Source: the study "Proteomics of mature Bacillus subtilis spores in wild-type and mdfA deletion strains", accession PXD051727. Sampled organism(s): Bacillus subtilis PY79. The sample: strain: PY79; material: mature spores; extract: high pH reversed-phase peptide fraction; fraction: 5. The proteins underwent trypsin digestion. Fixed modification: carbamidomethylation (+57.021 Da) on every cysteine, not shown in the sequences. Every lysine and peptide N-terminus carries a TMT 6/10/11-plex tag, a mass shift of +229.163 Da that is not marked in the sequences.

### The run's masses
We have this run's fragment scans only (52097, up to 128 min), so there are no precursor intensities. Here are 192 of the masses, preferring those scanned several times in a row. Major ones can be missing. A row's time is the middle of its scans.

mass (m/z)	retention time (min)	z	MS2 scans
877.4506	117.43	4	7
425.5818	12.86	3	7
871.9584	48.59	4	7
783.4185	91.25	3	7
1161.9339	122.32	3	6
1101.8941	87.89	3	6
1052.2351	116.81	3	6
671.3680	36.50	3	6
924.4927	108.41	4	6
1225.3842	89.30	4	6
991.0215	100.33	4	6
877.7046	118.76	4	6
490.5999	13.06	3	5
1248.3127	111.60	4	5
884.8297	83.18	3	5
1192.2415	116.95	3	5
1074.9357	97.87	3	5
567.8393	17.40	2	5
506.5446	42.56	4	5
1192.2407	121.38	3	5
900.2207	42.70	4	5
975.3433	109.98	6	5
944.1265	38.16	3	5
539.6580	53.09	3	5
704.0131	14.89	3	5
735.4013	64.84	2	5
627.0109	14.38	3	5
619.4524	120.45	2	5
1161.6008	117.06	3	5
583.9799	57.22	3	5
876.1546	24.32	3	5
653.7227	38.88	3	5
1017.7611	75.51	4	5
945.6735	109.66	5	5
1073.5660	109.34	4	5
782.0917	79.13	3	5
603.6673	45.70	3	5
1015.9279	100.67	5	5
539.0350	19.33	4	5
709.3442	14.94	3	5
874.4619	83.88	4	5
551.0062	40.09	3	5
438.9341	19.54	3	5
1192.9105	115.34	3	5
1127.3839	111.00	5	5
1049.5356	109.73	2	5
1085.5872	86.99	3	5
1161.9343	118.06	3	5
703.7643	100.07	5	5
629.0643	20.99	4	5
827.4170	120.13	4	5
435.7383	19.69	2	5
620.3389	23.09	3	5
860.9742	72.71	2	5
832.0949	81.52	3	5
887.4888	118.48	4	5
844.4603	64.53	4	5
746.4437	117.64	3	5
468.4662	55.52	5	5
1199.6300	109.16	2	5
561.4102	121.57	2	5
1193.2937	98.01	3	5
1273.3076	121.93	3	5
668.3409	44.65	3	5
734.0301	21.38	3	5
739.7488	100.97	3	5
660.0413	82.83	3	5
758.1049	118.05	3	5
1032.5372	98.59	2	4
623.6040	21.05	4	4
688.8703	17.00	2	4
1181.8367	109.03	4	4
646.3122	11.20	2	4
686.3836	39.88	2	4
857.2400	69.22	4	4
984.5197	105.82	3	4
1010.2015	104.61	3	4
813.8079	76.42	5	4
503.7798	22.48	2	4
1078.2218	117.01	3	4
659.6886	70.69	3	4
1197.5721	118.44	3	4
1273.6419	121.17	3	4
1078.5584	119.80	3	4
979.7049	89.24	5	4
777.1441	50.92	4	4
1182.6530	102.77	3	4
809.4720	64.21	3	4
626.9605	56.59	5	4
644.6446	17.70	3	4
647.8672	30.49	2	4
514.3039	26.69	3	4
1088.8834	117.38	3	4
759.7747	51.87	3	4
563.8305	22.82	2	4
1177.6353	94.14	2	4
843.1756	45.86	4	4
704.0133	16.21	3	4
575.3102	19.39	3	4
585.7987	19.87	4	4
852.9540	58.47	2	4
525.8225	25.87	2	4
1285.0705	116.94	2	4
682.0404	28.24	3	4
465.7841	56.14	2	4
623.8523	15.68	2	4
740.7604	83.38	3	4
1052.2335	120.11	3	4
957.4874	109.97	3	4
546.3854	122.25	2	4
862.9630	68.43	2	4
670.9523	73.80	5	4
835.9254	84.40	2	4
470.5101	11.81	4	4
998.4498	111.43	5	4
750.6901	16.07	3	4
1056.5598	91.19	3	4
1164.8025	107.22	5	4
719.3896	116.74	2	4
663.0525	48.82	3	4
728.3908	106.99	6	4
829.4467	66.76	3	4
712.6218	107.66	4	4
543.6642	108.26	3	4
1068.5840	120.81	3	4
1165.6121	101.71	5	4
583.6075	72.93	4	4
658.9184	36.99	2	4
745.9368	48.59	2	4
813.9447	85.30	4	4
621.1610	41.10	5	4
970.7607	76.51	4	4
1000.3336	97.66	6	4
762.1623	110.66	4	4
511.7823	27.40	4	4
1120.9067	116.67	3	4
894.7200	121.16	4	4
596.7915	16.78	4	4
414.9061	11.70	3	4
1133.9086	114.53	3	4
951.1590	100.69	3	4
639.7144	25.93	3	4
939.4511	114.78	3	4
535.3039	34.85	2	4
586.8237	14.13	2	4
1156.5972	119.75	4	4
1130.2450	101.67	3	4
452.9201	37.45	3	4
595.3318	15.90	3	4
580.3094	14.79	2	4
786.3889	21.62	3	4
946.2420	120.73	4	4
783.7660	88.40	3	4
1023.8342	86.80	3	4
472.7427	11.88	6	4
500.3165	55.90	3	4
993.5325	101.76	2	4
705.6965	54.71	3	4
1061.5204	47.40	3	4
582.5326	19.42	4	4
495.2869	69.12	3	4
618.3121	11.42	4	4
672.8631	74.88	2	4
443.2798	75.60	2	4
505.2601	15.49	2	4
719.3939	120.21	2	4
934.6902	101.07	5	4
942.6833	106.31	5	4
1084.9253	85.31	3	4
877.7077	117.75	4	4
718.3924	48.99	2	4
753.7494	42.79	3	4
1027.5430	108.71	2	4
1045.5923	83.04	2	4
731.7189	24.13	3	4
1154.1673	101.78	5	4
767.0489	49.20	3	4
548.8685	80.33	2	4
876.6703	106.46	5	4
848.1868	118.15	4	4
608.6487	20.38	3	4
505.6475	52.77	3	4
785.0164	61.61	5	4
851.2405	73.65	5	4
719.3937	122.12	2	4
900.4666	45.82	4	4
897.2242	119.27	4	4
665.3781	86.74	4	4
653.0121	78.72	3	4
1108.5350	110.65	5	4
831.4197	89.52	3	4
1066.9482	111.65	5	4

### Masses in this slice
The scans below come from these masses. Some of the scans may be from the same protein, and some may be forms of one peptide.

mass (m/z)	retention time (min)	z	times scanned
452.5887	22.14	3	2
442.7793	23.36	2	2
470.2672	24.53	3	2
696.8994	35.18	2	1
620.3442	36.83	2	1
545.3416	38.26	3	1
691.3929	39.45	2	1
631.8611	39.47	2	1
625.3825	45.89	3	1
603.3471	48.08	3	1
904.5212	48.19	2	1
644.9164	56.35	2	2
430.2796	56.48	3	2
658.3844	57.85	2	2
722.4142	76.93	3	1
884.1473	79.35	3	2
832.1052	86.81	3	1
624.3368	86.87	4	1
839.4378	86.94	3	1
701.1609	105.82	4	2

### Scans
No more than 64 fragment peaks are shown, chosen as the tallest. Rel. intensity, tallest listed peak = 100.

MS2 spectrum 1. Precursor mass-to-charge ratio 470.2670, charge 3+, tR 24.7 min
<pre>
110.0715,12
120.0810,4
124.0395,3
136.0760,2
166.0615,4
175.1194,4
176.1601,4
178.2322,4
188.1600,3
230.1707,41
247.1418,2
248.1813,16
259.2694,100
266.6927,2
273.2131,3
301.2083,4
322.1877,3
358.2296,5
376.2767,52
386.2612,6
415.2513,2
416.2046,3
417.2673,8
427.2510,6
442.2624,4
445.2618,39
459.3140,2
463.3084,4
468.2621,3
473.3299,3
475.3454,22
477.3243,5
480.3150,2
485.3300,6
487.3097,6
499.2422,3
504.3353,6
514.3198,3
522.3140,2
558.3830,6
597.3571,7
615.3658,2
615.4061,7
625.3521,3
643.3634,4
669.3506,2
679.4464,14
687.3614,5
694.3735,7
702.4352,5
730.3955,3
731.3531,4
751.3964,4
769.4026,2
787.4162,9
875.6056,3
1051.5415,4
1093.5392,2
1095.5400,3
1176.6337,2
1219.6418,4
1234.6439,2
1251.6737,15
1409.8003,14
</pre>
Matched peaks:
| m/z | ion |
|---|---|
| 376.2767 | y1 |
| 475.3454 | y2 |
| 301.2083 | b1 |
| 358.2296 | b2 |
| 445.2618 | b3 |
| 643.3634 | b5 |
| 730.3955 | b6 |
| 787.4162 | b7 |
| 558.3830 | y3-CH4SO |
| 615.4061 | y4-CH4SO |
| 702.4352 | y5-CH4SO |
| 427.2510 | b3-H2O |
| 625.3521 | b5-H2O |
| 769.4026 | b7-H2O |
| 273.2131 | a1 |
| 417.2673 | a3 |
| 615.3658 | a5 |
| 230.1707 | cleaved tag |
Top candidate: AGSPTSGM[Oxidation]VK 0.99
Protein: Uncharacterized FAD-linked oxidoreductase YgaK (ygaK, Q796Y5)

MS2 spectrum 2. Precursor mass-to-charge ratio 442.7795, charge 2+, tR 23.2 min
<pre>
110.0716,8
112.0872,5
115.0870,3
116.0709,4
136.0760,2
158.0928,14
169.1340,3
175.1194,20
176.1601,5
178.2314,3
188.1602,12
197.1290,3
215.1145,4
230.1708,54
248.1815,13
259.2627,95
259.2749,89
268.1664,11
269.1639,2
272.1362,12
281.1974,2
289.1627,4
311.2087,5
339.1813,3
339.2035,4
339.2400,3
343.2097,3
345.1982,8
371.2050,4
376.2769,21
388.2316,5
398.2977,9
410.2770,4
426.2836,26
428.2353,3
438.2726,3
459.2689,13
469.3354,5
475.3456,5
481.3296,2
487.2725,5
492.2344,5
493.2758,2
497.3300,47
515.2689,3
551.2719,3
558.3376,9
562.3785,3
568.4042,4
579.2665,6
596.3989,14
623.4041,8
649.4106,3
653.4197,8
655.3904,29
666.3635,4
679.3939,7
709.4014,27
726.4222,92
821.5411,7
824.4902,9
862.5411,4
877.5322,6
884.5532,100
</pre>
Matched peaks:
| m/z | ion |
|---|---|
| 175.1194 | y1 |
| 289.1627 | y3 |
| 388.2316 | y4 |
| 459.2689 | y5 |
| 558.3376 | y6 |
| 497.3300 | b3 |
| 596.3989 | b4 |
| 653.4197 | b5 |
| 158.0928 | y1-NH3 |
| 215.1145 | y2-NH3 |
| 272.1362 | y3-NH3 |
| 371.2050 | y4-NH3 |
| 398.2977 | a2 |
| 469.3354 | a3 |
| 568.4042 | a4 |
| 884.5532 | prec |
| 112.0872 | immonium R-NH3 |
| 230.1708 | cleaved tag |
Top candidate: PVAVGGR 0.99
Protein: Phenylalanine--tRNA ligase alpha subunit (pheS, P17921)

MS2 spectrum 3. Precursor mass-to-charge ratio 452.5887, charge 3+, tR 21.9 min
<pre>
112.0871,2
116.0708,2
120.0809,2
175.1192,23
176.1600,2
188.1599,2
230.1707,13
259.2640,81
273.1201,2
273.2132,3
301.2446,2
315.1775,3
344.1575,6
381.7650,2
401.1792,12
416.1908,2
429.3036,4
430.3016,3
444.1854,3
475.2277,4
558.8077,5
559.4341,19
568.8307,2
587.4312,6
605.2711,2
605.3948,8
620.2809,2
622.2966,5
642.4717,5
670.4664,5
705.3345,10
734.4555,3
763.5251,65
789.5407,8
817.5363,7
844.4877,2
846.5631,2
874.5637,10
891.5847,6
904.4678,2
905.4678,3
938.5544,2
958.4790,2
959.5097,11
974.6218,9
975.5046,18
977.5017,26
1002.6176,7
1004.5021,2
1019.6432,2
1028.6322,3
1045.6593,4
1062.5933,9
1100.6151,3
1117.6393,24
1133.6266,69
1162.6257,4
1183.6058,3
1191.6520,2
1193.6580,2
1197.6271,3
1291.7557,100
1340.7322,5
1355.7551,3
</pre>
Matched peaks:
| m/z | ion |
|---|---|
| 175.1192 | y1 |
| 475.2277 | y4 |
| 622.2966 | y5 |
| 587.4312 | b1 |
| 938.5544 | b4 |
| 273.1201 | y2-NH3 |
| 401.1792 | y3-NH3 |
| 605.2711 | y5-NH3 |
| 705.3345 | y6-CH4SO |
| 670.4664 | b2-CH4SO |
| 817.5363 | b3-CH4SO |
| 1002.6176 | b5-CH4SO |
| 1117.6393 | b6-CH4SO |
| 559.4341 | a1 |
| 1355.7551 | prec |
| 112.0871 | immonium R-NH3 |
| 120.0809 | immonium F |
| 230.1707 | cleaved tag |
Top candidate: KM[Oxidation]FGQDR 0.90
Protein: Phenylalanine--tRNA ligase alpha subunit (pheS, P17921)

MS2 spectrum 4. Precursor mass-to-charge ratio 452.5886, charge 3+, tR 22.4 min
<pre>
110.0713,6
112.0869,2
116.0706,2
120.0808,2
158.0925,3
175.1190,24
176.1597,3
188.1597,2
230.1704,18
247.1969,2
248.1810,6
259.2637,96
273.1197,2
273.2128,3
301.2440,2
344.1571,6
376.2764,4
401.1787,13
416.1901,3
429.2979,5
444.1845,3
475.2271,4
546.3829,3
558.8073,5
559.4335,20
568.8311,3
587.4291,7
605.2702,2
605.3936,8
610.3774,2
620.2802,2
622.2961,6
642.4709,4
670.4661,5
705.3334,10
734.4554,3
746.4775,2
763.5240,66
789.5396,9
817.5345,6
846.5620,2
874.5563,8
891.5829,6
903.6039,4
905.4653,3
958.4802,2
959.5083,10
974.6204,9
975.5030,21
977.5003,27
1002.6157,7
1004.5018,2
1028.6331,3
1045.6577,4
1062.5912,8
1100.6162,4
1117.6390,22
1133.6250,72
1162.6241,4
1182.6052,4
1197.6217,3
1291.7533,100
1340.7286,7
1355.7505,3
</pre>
The same precursor as scan 3. Shared peaks include that scan's b1, y1, y4 and y5.
Matched peaks:
| m/z | ion |
|---|---|
| 175.1190 | y1 |
| 475.2271 | y4 |
| 622.2961 | y5 |
| 587.4291 | b1 |
| 158.0925 | y1-NH3 |
| 273.1197 | y2-NH3 |
| 401.1787 | y3-NH3 |
| 605.2702 | y5-NH3 |
| 705.3334 | y6-CH4SO |
| 670.4661 | b2-CH4SO |
| 817.5345 | b3-CH4SO |
| 874.5563 | b4-CH4SO |
| 1002.6157 | b5-CH4SO |
| 1117.6390 | b6-CH4SO |
| 559.4335 | a1 |
| 1355.7505 | prec |
| 112.0869 | immonium R-NH3 |
| 120.0808 | immonium F |
| 230.1704 | cleaved tag |
Top candidate: KM[Oxidation]FGQDR 0.90
Protein: Phenylalanine--tRNA ligase alpha subunit (pheS, P17921)

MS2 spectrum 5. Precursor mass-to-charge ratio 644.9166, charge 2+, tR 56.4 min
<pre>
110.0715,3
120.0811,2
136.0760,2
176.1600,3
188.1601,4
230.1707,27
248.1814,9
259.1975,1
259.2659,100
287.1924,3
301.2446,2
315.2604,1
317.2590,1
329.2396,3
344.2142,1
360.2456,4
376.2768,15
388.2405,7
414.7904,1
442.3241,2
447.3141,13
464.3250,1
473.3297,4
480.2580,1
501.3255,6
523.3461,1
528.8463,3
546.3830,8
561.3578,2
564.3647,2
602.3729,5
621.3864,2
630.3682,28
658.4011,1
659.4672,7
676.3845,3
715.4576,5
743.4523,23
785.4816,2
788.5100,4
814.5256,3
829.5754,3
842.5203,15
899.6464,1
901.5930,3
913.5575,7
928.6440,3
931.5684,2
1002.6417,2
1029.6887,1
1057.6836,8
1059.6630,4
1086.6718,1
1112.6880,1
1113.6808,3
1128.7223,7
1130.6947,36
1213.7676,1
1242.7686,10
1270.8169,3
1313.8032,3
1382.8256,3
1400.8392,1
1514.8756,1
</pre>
Matched peaks:
| m/z | ion |
|---|---|
| 376.2768 | y1 |
| 447.3141 | y2 |
| 546.3830 | y3 |
| 659.4672 | y4 |
| 788.5100 | y5 |
| 901.5930 | y6 |
| 1002.6417 | y7 |
| 287.1924 | b1 |
| 388.2405 | b2 |
| 501.3255 | b3 |
| 630.3682 | b4 |
| 743.4523 | b5 |
| 842.5203 | b6 |
| 913.5575 | b7 |
| 259.1975 | a1 |
| 360.2456 | a2 |
| 473.3297 | a3 |
| 602.3729 | a4 |
| 715.4576 | a5 |
| 814.5256 | a6 |
| 230.1707 | cleaved tag |
Top candidate: GTLELVAK 0.99
Protein: Phenylalanine--tRNA ligase alpha subunit (pheS, P17921)

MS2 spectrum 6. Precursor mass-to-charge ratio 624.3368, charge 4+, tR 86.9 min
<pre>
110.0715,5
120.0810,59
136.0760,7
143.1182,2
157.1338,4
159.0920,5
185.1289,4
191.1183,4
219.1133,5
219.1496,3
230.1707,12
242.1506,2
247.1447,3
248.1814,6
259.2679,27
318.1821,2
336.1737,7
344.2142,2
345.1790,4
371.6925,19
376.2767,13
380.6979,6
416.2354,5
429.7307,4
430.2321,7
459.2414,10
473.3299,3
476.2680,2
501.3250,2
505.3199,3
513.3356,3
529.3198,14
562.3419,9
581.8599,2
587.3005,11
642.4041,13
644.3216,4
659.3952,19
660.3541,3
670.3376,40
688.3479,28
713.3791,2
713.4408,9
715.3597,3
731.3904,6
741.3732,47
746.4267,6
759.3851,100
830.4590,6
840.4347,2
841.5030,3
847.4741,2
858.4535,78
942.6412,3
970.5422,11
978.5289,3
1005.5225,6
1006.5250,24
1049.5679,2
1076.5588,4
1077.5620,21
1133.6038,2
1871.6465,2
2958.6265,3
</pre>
Matched peaks:
| m/z | ion |
|---|---|
| 376.2767 | y1 |
| 505.3199 | y2 |
| 562.3419 | y3 |
| 659.3952 | y4 |
| 746.4267 | y5 |
| 847.4741 | y6 |
| 416.2354 | b2 |
| 529.3198 | b3 |
| 642.4041 | b4 |
| 713.4408 | b5 |
| 841.5030 | b6 |
| 970.5422 | b7 |
| 1133.6038 | b8 |
| 501.3250 | a3 |
| 136.0760 | immonium Y |
| 159.0920 | immonium W |
| 230.1707 | cleaved tag |
Top candidate: DAIIAQEYLTNWTSPGEK 0.99
Protein: Uncharacterized FAD-linked oxidoreductase YgaK (ygaK, Q796Y5)

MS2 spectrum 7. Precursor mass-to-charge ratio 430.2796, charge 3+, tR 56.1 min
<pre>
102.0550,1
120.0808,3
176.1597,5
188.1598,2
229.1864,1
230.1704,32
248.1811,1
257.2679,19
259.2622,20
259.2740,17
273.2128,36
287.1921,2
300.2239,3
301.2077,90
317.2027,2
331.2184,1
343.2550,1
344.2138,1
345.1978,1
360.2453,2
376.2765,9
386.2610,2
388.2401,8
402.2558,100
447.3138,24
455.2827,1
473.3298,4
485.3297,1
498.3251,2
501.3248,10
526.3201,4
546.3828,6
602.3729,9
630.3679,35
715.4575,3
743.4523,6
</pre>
Same neutral mass as scan 5, at another charge and at about the same time. Recurring here: scan 5's b1, b2, b3, b4, b5, y1, y2 and y3.
Matched peaks:
| m/z | ion |
|---|---|
| 376.2765 | y1 |
| 447.3138 | y2 |
| 546.3828 | y3 |
| 287.1921 | b1 |
| 388.2401 | b2 |
| 501.3248 | b3 |
| 630.3679 | b4 |
| 743.4523 | b5 |
| 360.2453 | a2 |
| 473.3298 | a3 |
| 602.3729 | a4 |
| 715.4575 | a5 |
| 102.0550 | immonium E |
| 230.1704 | cleaved tag |
Top candidate: GTLELVAK 0.99
Protein: Phenylalanine--tRNA ligase alpha subunit (pheS, P17921)

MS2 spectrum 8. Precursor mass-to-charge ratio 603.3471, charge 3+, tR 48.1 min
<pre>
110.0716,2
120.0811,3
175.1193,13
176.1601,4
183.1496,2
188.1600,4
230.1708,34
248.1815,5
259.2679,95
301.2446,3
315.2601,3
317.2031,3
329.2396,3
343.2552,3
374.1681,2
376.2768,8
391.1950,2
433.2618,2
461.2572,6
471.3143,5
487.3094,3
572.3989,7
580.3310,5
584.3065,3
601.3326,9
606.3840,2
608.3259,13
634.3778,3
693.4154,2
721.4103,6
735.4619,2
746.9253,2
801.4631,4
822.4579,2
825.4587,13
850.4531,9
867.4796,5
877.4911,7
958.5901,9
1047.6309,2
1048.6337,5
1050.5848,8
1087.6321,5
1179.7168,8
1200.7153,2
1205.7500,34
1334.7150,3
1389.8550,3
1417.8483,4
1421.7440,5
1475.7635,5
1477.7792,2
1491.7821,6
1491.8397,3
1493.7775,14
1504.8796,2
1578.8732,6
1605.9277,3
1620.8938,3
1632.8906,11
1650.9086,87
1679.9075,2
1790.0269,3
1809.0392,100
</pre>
Matched peaks:
| m/z | ion |
|---|---|
| 175.1193 | y1 |
| 391.1950 | y3 |
| 601.3326 | y5 |
| 958.5901 | y6 |
| 1087.6321 | y7 |
| 1200.7153 | y8 |
| 1491.8397 | y11 |
| 317.2031 | b1 |
| 461.2572 | b3 |
| 608.3259 | b4 |
| 721.4103 | b5 |
| 850.4531 | b6 |
| 1417.8483 | b9 |
| 1504.8796 | b10 |
| 374.1681 | y3-NH3 |
| 584.3065 | y5-NH3 |
| 433.2618 | a3 |
| 580.3310 | a4 |
| 693.4154 | a5 |
| 822.4579 | a6 |
| 1389.8550 | a9 |
| 120.0811 | immonium F |
| 230.1708 | cleaved tag |
Top candidate: SGSFIEKPLSER 0.99
Protein: Uncharacterized FAD-linked oxidoreductase YgaK (ygaK, Q796Y5)

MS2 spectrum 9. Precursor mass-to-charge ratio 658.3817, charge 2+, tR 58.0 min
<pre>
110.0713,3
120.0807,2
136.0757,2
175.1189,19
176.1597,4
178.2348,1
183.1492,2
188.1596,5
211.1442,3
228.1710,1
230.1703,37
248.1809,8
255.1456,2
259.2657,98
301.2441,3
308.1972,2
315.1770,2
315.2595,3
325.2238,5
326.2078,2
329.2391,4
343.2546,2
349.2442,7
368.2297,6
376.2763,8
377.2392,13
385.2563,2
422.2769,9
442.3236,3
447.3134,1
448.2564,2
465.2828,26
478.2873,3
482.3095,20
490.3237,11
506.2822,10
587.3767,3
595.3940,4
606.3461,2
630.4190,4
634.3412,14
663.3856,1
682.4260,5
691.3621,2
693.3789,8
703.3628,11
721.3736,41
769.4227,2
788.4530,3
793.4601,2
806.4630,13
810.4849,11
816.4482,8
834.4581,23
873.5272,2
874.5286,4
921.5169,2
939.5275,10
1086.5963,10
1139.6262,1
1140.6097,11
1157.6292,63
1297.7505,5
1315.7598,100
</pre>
Matched peaks:
| m/z | ion |
|---|---|
| 175.1189 | y1 |
| 385.2563 | y3 |
| 482.3095 | y4 |
| 595.3940 | y5 |
| 682.4260 | y6 |
| 810.4849 | y7 |
| 939.5275 | y8 |
| 377.2392 | b1 |
| 506.2822 | b2 |
| 634.3412 | b3 |
| 721.3736 | b4 |
| 834.4581 | b5 |
| 368.2297 | y3-NH3 |
| 465.2828 | y4-NH3 |
| 793.4601 | y7-NH3 |
| 921.5169 | y8-H2O |
| 703.3628 | b4-H2O |
| 816.4482 | b5-H2O |
| 349.2442 | a1 |
| 478.2873 | a2 |
| 606.3461 | a3 |
| 693.3789 | a4 |
| 806.4630 | a5 |
| 1315.7598 | prec |
| 308.1972 | int. IPP |
| 120.0807 | immonium F |
| 230.1703 | cleaved tag |
Top candidate: FEQSIPPLR 0.99
Protein: Uncharacterized FAD-linked oxidoreductase YgaK (ygaK, Q796Y5)

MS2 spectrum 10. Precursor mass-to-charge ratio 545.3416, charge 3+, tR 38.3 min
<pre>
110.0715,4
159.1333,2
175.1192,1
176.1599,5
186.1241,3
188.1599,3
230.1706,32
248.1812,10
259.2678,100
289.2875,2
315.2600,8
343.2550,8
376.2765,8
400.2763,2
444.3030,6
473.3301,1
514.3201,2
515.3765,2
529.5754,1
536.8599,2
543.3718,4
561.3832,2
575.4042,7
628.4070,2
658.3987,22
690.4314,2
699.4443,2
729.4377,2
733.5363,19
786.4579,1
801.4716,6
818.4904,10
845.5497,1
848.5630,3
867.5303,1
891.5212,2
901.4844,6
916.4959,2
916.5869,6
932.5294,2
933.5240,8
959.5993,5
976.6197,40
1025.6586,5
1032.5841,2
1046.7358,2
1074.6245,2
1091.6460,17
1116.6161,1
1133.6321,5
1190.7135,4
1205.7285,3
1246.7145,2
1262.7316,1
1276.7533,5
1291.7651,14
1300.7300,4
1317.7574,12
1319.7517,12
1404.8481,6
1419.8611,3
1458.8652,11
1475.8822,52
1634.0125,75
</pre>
Matched peaks:
| m/z | ion |
|---|---|
| 376.2765 | y1 |
| 733.5363 | y2 |
| 848.5630 | y3 |
| 976.6197 | y4 |
| 1091.6460 | y5 |
| 1190.7135 | y6 |
| 1291.7651 | y7 |
| 343.2550 | b1 |
| 444.3030 | b2 |
| 543.3718 | b3 |
| 658.3987 | b4 |
| 786.4579 | b5 |
| 901.4844 | b6 |
| 959.5993 | y4-NH3 |
| 1074.6245 | y5-NH3 |
| 315.2600 | a1 |
| 515.3765 | a3 |
| 1634.0125 | prec |
| 230.1706 | cleaved tag |
Top candidate: ITVN[Deamidated]QDKK 0.99
Protein: Uncharacterized FAD-linked oxidoreductase YgaK (ygaK, Q796Y5)

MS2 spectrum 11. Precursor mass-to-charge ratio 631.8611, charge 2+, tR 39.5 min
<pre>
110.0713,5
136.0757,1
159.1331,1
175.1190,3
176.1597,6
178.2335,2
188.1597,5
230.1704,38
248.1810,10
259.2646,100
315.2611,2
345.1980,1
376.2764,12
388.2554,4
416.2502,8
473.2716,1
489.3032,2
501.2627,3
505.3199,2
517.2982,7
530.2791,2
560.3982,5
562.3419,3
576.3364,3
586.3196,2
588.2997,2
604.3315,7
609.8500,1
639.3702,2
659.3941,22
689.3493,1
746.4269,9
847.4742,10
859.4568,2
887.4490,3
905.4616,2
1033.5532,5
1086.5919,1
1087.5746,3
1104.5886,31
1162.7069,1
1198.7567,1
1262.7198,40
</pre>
Compared with scan 6, the neutral mass is about 1231.61 Da lighter. Recurring here: that scan's y1, y2, y3, y4, y5 and y6.
Matched peaks:
| m/z | ion |
|---|---|
| 376.2764 | y1 |
| 505.3199 | y2 |
| 562.3419 | y3 |
| 659.3941 | y4 |
| 746.4269 | y5 |
| 847.4742 | y6 |
| 416.2502 | b1 |
| 517.2982 | b2 |
| 604.3315 | b3 |
| 887.4490 | b6 |
| 586.3196 | b3-H2O |
| 388.2554 | a1 |
| 489.3032 | a2 |
| 576.3364 | a3 |
| 859.4568 | a6 |
| 1262.7198 | prec |
| 230.1704 | cleaved tag |
Top candidate: WTSPGEK 0.99
Protein: Uncharacterized FAD-linked oxidoreductase YgaK (ygaK, Q796Y5)

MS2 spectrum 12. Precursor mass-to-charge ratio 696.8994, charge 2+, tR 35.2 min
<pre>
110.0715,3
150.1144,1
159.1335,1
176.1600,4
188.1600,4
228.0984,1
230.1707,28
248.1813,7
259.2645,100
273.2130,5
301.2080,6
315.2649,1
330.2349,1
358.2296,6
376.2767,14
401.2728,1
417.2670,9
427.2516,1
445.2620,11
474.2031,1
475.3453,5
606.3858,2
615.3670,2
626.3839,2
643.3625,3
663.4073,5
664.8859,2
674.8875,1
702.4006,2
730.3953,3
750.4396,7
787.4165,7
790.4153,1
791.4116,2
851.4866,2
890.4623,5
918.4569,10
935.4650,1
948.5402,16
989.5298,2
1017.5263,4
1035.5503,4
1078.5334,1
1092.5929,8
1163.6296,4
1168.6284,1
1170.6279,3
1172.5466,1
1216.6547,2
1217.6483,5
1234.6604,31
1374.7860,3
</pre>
Compared with scan 1, the neutral mass is about 15.99 Da lighter. Recurring here: scan 1's b1, b2, b3, b5, b6, b7, y1 and y2.
Matched peaks:
| m/z | ion |
|---|---|
| 376.2767 | y1 |
| 475.3453 | y2 |
| 606.3858 | y3 |
| 663.4073 | y4 |
| 750.4396 | y5 |
| 851.4866 | y6 |
| 948.5402 | y7 |
| 1092.5929 | y9 |
| 301.2080 | b1 |
| 358.2296 | b2 |
| 445.2620 | b3 |
| 643.3625 | b5 |
| 730.3953 | b6 |
| 787.4165 | b7 |
| 918.4569 | b8 |
| 1017.5263 | b9 |
| 427.2516 | b3-H2O |
| 273.2130 | a1 |
| 330.2349 | a2 |
| 417.2670 | a3 |
| 615.3670 | a5 |
| 702.4006 | a6 |
| 890.4623 | a8 |
| 989.5298 | a9 |
| 474.2031 | int. PTSGM |
| 230.1707 | cleaved tag |
Top candidate: AGSPTSGMVK 0.99
Protein: Uncharacterized FAD-linked oxidoreductase YgaK (ygaK, Q796Y5)

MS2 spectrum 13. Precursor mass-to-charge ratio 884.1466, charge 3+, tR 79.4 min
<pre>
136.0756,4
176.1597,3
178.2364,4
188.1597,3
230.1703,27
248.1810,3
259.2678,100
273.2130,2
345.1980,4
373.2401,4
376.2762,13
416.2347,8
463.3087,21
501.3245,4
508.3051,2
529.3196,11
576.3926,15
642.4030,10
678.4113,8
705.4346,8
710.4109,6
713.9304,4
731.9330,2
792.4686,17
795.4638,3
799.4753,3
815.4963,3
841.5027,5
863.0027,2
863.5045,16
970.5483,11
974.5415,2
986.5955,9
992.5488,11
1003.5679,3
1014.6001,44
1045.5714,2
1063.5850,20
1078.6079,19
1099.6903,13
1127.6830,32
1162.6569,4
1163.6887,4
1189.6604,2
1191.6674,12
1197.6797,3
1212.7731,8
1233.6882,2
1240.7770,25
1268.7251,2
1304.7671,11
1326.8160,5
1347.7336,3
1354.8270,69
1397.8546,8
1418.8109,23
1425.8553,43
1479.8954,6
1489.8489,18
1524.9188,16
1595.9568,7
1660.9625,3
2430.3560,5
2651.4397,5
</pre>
Compared with scan 6, this peptide measures about 156.10 Da heavier. The peaks in common include that scan's b2, b3, b4, b6 and b7. Shifted by that mass: scan 6's y4 to 815.4963 (y5 here), y6 to 1003.5679 (y7 here).
Matched peaks:
| m/z | ion |
|---|---|
| 815.4963 | y5 |
| 1003.5679 | y7 |
| 1189.6604 | y8 |
| 345.1980 | b1 |
| 416.2347 | b2 |
| 529.3196 | b3 |
| 642.4030 | b4 |
| 841.5027 | b6 |
| 970.5483 | b7 |
| 1347.7336 | b10 |
| 501.3245 | a3 |
| 136.0756 | immonium Y |
| 230.1703 | cleaved tag |
Top candidate: DAIIAQEYLTNWTSPGEKR 0.90
Protein: Uncharacterized FAD-linked oxidoreductase YgaK (ygaK, Q796Y5)
Likely co-fragmented peptide: M[Oxidation]NKTELINAVAEASELSK, charge 3, m/z 884.50; its peaks: y1 376.2762, y2 463.3087, y3 576.3926, y4 705.4346, y5 792.4686, y6 863.5045, y7 992.5488, y8 1063.5850, y9 1162.6569, y10 1233.6882, b7 1304.7671, b8 1418.8109, b9 1489.8489

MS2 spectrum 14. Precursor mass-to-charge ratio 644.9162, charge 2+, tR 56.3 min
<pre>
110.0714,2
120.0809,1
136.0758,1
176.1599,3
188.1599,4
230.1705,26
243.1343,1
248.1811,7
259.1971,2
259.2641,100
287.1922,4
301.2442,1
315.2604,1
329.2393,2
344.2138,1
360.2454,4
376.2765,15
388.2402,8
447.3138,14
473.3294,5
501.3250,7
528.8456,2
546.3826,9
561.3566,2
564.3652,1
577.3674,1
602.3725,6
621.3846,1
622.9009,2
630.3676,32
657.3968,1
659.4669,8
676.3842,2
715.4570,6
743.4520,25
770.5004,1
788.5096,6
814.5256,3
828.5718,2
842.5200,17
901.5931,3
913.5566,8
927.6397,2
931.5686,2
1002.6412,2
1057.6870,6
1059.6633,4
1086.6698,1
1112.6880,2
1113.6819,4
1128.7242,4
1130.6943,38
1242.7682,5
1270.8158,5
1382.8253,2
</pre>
The same precursor as scan 5 and at about the same time. Recurring here: scan 5's b7, y1, y2, y3, y4, y5, y6 and y7.
Matched peaks:
| m/z | ion |
|---|---|
| 376.2765 | y1 |
| 447.3138 | y2 |
| 546.3826 | y3 |
| 659.4669 | y4 |
| 788.5096 | y5 |
| 901.5931 | y6 |
| 1002.6412 | y7 |
| 287.1922 | b1 |
| 388.2402 | b2 |
| 501.3250 | b3 |
| 630.3676 | b4 |
| 743.4520 | b5 |
| 842.5200 | b6 |
| 913.5566 | b7 |
| 770.5004 | y5-H2O |
| 259.1971 | a1 |
| 360.2454 | a2 |
| 473.3294 | a3 |
| 602.3725 | a4 |
| 715.4570 | a5 |
| 814.5256 | a6 |
| 243.1343 | int. LE |
| 230.1705 | cleaved tag |
Top candidate: GTLELVAK 0.99
Protein: Phenylalanine--tRNA ligase alpha subunit (pheS, P17921)

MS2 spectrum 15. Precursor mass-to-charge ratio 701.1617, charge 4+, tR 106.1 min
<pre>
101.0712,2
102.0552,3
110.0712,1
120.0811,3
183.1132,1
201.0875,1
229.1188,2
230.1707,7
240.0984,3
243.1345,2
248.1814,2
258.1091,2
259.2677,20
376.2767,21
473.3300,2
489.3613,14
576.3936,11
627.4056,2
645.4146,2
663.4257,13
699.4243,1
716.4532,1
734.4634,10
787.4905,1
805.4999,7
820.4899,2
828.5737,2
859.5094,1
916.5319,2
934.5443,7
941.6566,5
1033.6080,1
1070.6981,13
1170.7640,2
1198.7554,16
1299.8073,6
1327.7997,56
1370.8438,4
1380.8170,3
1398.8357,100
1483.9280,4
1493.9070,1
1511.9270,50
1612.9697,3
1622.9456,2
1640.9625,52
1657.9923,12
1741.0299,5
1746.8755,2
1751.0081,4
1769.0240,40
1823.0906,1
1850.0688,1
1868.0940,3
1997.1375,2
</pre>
Matched peaks:
| m/z | ion |
|---|---|
| 376.2767 | y1 |
| 489.3613 | y2 |
| 576.3936 | y3 |
| 663.4257 | y4 |
| 734.4634 | y5 |
| 805.4999 | y6 |
| 934.5443 | y7 |
| 1033.6080 | y8 |
| 828.5737 | b3 |
| 941.6566 | b4 |
| 1070.6981 | b5 |
| 1198.7554 | b6 |
| 1327.7997 | b7 |
| 1398.8357 | b8 |
| 1511.9270 | b9 |
| 1640.9625 | b10 |
| 1769.0240 | b11 |
| 1868.0940 | b12 |
| 1997.1375 | b13 |
| 645.4146 | y4-H2O |
| 716.4532 | y5-H2O |
| 787.4905 | y6-H2O |
| 916.5319 | y7-H2O |
| 1380.8170 | b8-H2O |
| 1493.9070 | b9-H2O |
| 1622.9456 | b10-H2O |
| 1751.0081 | b11-H2O |
| 1850.0688 | b12-H2O |
| 1170.7640 | a6 |
| 1299.8073 | a7 |
| 1370.8438 | a8 |
| 1483.9280 | a9 |
| 1612.9697 | a10 |
| 1741.0299 | a11 |
| 201.0875 | int. EA |
| 229.1188 | int. VE |
| 240.0984 | int. EQ-H2O |
| 243.1345 | int. LE |
| 258.1091 | int. EQ |
| 101.0712 | immonium Q |
| 102.0552 | immonium E |
| 230.1707 | cleaved tag |
Top candidate: LKQLEQEALEQVEAASSLK 0.99
Protein: Phenylalanine--tRNA ligase alpha subunit (pheS, P17921)

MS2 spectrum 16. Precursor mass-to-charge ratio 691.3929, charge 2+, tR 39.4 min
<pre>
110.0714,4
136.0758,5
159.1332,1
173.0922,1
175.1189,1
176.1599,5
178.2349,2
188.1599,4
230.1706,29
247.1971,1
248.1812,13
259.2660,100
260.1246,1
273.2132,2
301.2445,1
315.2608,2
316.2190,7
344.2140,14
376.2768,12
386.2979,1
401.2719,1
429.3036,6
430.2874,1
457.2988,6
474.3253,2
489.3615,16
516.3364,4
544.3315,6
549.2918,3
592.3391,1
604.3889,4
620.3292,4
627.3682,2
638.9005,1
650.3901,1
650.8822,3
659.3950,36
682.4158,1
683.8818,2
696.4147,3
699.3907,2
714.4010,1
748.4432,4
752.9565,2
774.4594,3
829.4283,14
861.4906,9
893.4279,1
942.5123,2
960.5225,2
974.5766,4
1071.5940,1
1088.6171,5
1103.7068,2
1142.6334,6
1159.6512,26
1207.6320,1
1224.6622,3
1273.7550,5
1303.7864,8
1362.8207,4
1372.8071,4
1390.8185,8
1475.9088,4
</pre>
Matched peaks:
| m/z | ion |
|---|---|
| 376.2768 | y1 |
| 489.3615 | y2 |
| 604.3889 | y3 |
| 344.2140 | b1 |
| 457.2988 | b2 |
| 544.3315 | b3 |
| 893.4279 | b6 |
| 774.4594 | y5-CH4SO |
| 861.4906 | y6-CH4SO |
| 974.5766 | y7-CH4SO |
| 627.3682 | b4-CH4SO |
| 714.4010 | b5-CH4SO |
| 829.4283 | b6-CH4SO |
| 942.5123 | b7-CH4SO |
| 316.2190 | a1 |
| 429.3036 | a2 |
| 516.3364 | a3 |
| 659.3950 | prec-CH4SO++ |
| 230.1706 | cleaved tag |
Top candidate: NISM[Oxidation]SDLK 0.99
Protein: Phenylalanine--tRNA ligase alpha subunit (pheS, P17921)

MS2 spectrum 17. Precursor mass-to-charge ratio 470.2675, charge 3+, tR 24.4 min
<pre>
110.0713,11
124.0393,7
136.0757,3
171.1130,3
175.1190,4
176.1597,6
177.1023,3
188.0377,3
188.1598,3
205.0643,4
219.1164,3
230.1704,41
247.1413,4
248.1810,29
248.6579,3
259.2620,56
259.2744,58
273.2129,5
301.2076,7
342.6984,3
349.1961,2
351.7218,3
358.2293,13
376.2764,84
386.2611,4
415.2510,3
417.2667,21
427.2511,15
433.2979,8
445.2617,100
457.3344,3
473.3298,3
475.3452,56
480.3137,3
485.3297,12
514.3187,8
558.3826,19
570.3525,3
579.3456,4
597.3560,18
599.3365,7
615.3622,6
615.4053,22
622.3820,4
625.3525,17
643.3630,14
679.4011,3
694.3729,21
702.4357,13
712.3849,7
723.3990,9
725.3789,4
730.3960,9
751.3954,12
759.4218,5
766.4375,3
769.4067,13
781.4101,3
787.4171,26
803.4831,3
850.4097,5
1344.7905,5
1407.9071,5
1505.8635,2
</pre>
The same precursor as scan 1 and at about the same time. The peaks in common include scan 1's b1, b2, b3, b5, b6, b7, y1 and y2.
Matched peaks:
| m/z | ion |
|---|---|
| 376.2764 | y1 |
| 475.3452 | y2 |
| 622.3820 | y3 |
| 679.4011 | y4 |
| 766.4375 | y5 |
| 301.2076 | b1 |
| 358.2293 | b2 |
| 445.2617 | b3 |
| 643.3630 | b5 |
| 730.3960 | b6 |
| 787.4171 | b7 |
| 457.3344 | y2-H2O |
| 558.3826 | y3-CH4SO |
| 615.4053 | y4-CH4SO |
| 702.4357 | y5-CH4SO |
| 803.4831 | y6-CH4SO |
| 427.2511 | b3-H2O |
| 625.3525 | b5-H2O |
| 712.3849 | b6-H2O |
| 769.4067 | b7-H2O |
| 273.2129 | a1 |
| 417.2667 | a3 |
| 759.4218 | a7 |
| 205.0643 | int. GM[Oxidation] |
| 230.1704 | cleaved tag |
Top candidate: AGSPTSGM[Oxidation]VK 0.99
Protein: Uncharacterized FAD-linked oxidoreductase YgaK (ygaK, Q796Y5)

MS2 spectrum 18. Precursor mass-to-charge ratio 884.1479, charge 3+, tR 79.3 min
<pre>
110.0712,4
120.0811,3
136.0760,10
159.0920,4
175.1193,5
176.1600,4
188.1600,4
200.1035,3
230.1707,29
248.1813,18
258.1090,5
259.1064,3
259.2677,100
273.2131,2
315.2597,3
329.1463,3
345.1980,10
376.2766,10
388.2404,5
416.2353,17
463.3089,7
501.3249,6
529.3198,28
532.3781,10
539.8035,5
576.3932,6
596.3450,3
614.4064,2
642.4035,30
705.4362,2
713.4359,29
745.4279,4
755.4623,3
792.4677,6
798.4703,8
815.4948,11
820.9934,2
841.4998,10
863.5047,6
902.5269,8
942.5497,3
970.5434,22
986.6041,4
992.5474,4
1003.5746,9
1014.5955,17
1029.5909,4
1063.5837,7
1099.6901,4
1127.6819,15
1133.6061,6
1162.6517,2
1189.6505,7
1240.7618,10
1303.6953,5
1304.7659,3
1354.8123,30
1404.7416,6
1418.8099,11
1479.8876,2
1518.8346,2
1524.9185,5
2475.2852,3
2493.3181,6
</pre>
Same precursor as scan 13 and at about the same time. Shared peaks include that scan's b2, b3, b4, b6, b7, y5, y7 and y8.
Matched peaks:
| m/z | ion |
|---|---|
| 175.1193 | y1 |
| 532.3781 | y2 |
| 815.4948 | y5 |
| 902.5269 | y6 |
| 1003.5746 | y7 |
| 1189.6505 | y8 |
| 1303.6953 | y9 |
| 1404.7416 | y10 |
| 345.1980 | b1 |
| 416.2353 | b2 |
| 529.3198 | b3 |
| 642.4035 | b4 |
| 713.4359 | b5 |
| 841.4998 | b6 |
| 970.5434 | b7 |
| 1133.6061 | b8 |
| 798.4703 | y5-NH3 |
| 388.2404 | a2 |
| 501.3249 | a3 |
| 614.4064 | a4 |
| 942.5497 | a7 |
| 329.1463 | int. AQE |
| 136.0760 | immonium Y |
| 159.0920 | immonium W |
| 230.1707 | cleaved tag |
Top candidate: DAIIAQEYLTNWTSPGEKR 0.99
Protein: Uncharacterized FAD-linked oxidoreductase YgaK (ygaK, Q796Y5)
Likely co-fragmented peptide: M[Oxidation]NKTELINAVAEASELSK, charge 3, m/z 884.50; its peaks: y1 376.2766, y2 463.3089, y3 576.3932, y4 705.4362, y5 792.4677, y6 863.5047, y7 992.5474, y8 1063.5837, y9 1162.6517, b7 1304.7659, b8 1418.8099

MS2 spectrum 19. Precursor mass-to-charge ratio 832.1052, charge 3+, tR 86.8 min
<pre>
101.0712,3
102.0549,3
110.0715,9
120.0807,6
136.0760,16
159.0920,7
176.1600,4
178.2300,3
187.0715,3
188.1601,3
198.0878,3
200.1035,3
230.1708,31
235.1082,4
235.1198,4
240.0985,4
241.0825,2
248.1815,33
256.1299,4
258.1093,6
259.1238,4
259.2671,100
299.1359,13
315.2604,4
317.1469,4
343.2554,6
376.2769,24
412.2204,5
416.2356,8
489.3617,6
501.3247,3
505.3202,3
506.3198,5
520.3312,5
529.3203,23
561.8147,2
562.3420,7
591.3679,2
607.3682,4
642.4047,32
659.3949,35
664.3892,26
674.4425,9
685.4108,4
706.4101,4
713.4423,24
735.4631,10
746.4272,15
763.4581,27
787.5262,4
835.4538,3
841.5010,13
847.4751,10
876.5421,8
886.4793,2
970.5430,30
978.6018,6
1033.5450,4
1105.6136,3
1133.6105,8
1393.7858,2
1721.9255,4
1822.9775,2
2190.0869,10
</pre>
The same neutral mass as scan 6, at another charge and at about the same time. The peaks in common include scan 6's b7, b8, y1, y2, y3, y4, y5 and y6.
Matched peaks:
| m/z | ion |
|---|---|
| 376.2769 | y1 |
| 505.3202 | y2 |
| 562.3420 | y3 |
| 659.3949 | y4 |
| 746.4272 | y5 |
| 847.4751 | y6 |
| 416.2356 | b2 |
| 529.3203 | b3 |
| 642.4047 | b4 |
| 713.4423 | b5 |
| 841.5010 | b6 |
| 970.5430 | b7 |
| 1133.6105 | b8 |
| 501.3247 | a3 |
| 1105.6136 | a8 |
| 101.0712 | immonium Q |
| 102.0549 | immonium E |
| 136.0760 | immonium Y |
| 159.0920 | immonium W |
| 230.1708 | cleaved tag |
Top candidate: DAIIAQEYLTNWTSPGEK 0.90
Protein: Uncharacterized FAD-linked oxidoreductase YgaK (ygaK, Q796Y5)

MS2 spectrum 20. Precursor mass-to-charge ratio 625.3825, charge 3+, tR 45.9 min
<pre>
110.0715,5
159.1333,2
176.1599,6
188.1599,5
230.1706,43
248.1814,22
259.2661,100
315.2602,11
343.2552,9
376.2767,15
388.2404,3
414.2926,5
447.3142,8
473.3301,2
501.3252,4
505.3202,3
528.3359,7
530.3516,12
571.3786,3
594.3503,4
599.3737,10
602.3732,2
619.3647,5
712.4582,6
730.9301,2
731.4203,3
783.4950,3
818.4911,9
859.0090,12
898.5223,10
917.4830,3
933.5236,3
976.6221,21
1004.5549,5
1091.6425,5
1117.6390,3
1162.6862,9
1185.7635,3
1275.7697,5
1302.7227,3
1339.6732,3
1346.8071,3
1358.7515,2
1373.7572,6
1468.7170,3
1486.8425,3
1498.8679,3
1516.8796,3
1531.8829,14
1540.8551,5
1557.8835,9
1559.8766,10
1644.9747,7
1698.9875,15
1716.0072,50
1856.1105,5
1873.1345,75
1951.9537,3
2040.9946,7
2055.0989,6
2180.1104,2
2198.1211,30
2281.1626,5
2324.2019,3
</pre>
Matched peaks:
| m/z | ion |
|---|---|
| 376.2767 | y1 |
| 505.3202 | y2 |
| 619.3647 | y3 |
| 976.6221 | y4 |
| 1091.6425 | y5 |
| 1162.6862 | y6 |
| 1275.7697 | y7 |
| 1346.8071 | y8 |
| 730.9301 | y9++ |
| 1531.8829 | y10 |
| 343.2552 | b1 |
| 414.2926 | b2 |
| 528.3359 | b3 |
| 599.3737 | b4 |
| 712.4582 | b5 |
| 783.4950 | b6 |
| 898.5223 | b7 |
| 1498.8679 | b10 |
| 315.2602 | a1 |
| 571.3786 | a4 |
| 230.1706 | cleaved tag |
Top candidate: IANAIADKNEK 0.99
Protein: Phenylalanine--tRNA ligase alpha subunit (pheS, P17921)

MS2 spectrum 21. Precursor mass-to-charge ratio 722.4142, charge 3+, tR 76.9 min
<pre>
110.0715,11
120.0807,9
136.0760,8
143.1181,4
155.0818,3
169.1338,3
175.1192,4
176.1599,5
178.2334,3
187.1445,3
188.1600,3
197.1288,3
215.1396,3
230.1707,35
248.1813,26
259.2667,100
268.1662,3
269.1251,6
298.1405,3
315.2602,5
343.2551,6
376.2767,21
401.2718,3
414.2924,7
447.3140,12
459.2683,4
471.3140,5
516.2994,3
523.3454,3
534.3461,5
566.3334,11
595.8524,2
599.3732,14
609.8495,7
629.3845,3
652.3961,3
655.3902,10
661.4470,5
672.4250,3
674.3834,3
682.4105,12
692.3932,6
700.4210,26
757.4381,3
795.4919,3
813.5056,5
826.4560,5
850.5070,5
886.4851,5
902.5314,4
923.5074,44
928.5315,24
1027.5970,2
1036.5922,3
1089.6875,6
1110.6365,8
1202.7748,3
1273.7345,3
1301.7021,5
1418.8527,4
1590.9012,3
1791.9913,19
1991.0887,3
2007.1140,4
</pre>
Matched peaks:
| m/z | ion |
|---|---|
| 175.1192 | y1 |
| 459.2683 | y5 |
| 655.3902 | y7 |
| 826.4560 | y9 |
| 923.5074 | y10 |
| 1036.5922 | y11 |
| 343.2551 | b1 |
| 414.2924 | b2 |
| 471.3140 | b3 |
| 599.3732 | b4 |
| 700.4210 | b5 |
| 813.5056 | b6 |
| 928.5315 | b7 |
| 1027.5970 | b8 |
| 609.8495 | y13-H2O++ |
| 682.4105 | b5-H2O |
| 795.4919 | b6-H2O |
| 1110.6365 | b9-H2O |
| 315.2602 | a1 |
| 672.4250 | a5 |
| 268.1662 | int. LPG |
| 269.1251 | int. PGN |
| 230.1707 | cleaved tag |
Top candidate: LAGQTIDVTLPGNPVAVGGR isolated at M+1 0.99
Protein: Phenylalanine--tRNA ligase alpha subunit (pheS, P17921)

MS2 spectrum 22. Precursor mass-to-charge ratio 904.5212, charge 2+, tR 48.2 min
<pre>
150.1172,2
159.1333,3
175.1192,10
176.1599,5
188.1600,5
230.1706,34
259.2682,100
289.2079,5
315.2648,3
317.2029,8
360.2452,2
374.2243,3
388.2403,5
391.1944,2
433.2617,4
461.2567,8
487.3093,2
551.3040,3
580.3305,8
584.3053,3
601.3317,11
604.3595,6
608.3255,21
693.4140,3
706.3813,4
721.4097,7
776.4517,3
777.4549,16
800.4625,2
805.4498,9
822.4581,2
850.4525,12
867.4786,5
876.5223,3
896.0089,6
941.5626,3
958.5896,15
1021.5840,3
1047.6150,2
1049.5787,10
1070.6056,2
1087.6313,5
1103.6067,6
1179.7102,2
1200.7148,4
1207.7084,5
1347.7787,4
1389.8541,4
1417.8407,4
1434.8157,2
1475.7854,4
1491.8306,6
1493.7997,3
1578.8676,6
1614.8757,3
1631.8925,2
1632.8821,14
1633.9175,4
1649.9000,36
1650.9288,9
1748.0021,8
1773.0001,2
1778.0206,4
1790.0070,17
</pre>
Same neutral mass as scan 8, in a different charge state and at about the same time. Shared peaks include scan 8's b9, y1, y3, y5, y6, y7, y8 and y11.
Matched peaks:
| m/z | ion |
|---|---|
| 175.1192 | y1 |
| 391.1944 | y3 |
| 601.3317 | y5 |
| 958.5896 | y6 |
| 1087.6313 | y7 |
| 1200.7148 | y8 |
| 1347.7787 | y9 |
| 1434.8157 | y10 |
| 1491.8306 | y11 |
| 317.2029 | b1 |
| 374.2243 | b2 |
| 461.2567 | b3 |
| 608.3255 | b4 |
| 721.4097 | b5 |
| 850.4525 | b6 |
| 1207.7084 | b7 |
| 604.3595 | b7++ |
| 1417.8407 | b9 |
| 1633.9175 | b11 |
| 584.3053 | y5-NH3 |
| 941.5626 | y6-NH3 |
| 1070.6056 | y7-NH3 |
| 289.2079 | a1 |
| 433.2617 | a3 |
| 580.3305 | a4 |
| 693.4140 | a5 |
| 822.4581 | a6 |
| 1179.7102 | a7 |
| 1389.8541 | a9 |
| 896.0089 | prec-NH3++ |
| 230.1706 | cleaved tag |
Top candidate: SGSFIEKPLSER 0.99
Protein: Uncharacterized FAD-linked oxidoreductase YgaK (ygaK, Q796Y5)

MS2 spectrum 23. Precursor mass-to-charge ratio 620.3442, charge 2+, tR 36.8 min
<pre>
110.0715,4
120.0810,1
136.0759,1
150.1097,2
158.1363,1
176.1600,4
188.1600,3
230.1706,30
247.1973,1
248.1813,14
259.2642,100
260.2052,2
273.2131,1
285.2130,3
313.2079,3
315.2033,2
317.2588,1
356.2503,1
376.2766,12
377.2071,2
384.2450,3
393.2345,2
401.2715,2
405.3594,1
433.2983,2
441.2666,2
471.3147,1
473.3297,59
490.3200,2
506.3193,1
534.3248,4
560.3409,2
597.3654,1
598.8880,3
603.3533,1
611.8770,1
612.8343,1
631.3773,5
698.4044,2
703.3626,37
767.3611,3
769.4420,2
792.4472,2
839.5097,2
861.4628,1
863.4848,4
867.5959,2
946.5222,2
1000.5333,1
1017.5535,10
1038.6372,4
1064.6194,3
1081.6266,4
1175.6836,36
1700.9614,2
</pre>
Matched peaks:
| m/z | ion |
|---|---|
| 376.2766 | y1 |
| 473.3297 | y2 |
| 792.4472 | y5 |
| 863.4848 | y6 |
| 377.2071 | b1 |
| 767.3611 | b5 |
| 384.2450 | b2-CH4SO |
| 441.2666 | b3-CH4SO |
| 703.3626 | b5-CH4SO |
| 120.0810 | immonium F |
| 230.1706 | cleaved tag |
Top candidate: M[Oxidation]AGFDPK 0.98
Protein: Phenylalanine--tRNA ligase alpha subunit (pheS, P17921)

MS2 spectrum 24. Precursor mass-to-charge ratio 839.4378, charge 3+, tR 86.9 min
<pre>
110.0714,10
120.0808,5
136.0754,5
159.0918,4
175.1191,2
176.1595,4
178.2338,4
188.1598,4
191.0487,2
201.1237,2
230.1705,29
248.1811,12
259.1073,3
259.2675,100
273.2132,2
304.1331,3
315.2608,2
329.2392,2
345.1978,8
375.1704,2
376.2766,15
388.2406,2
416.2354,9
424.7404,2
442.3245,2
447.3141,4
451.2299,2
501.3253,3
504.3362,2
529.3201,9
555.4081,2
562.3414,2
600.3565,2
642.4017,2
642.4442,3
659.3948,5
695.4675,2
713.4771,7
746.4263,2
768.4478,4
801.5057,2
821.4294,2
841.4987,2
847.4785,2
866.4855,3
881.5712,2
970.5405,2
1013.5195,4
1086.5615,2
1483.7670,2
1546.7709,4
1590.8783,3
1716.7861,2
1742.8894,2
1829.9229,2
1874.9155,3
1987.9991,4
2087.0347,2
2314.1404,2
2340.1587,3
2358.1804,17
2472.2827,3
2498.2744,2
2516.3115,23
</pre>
Matched peaks: no ion series assigned
Top candidate: unknown

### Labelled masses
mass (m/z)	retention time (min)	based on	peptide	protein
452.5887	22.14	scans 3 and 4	KM[Oxidation]FGQDR	pheS
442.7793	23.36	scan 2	PVAVGGR	pheS
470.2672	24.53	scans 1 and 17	AGSPTSGM[Oxidation]VK	ygaK
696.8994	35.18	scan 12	AGSPTSGMVK	ygaK
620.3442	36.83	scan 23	M[Oxidation]AGFDPK	pheS
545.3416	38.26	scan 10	ITVN[Deamidated]QDKK	ygaK
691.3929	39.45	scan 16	NISM[Oxidation]SDLK	pheS
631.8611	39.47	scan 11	WTSPGEK	ygaK
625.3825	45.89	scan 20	IANAIADKNEK	pheS
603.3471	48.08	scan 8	SGSFIEKPLSER	ygaK
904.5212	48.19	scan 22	SGSFIEKPLSER	ygaK
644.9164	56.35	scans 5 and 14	GTLELVAK	pheS
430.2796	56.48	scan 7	GTLELVAK	pheS
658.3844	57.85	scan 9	FEQSIPPLR	ygaK
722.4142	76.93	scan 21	LAGQTIDVTLPGNPVAVGGR isolated at M+1	pheS
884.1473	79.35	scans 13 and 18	DAIIAQEYLTNWTSPGEKR	ygaK
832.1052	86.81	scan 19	DAIIAQEYLTNWTSPGEK	ygaK
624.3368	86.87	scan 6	DAIIAQEYLTNWTSPGEK	ygaK
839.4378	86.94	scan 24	no label	-
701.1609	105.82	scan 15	LKQLEQEALEQVEAASSLK	pheS

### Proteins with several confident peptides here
- Scans 1, 6, 8, 9, 10, 11, 12, 13, 17, 18, 19 and 22: 7 peptides of Uncharacterized FAD-linked oxidoreductase YgaK (ygaK, Q796Y5). These scans cover residues 88-95, 274-283, 308-319, 361-379 and 438-446 of its 451 residues.
- Scans 2, 3, 4, 5, 7, 14, 15, 16, 20, 21 and 23: 8 peptides of Phenylalanine--tRNA ligase alpha subunit (pheS, P17921). These scans cover residues 5-23, 68-78, 88-107, 221-243 and 297-303 of its 344 residues.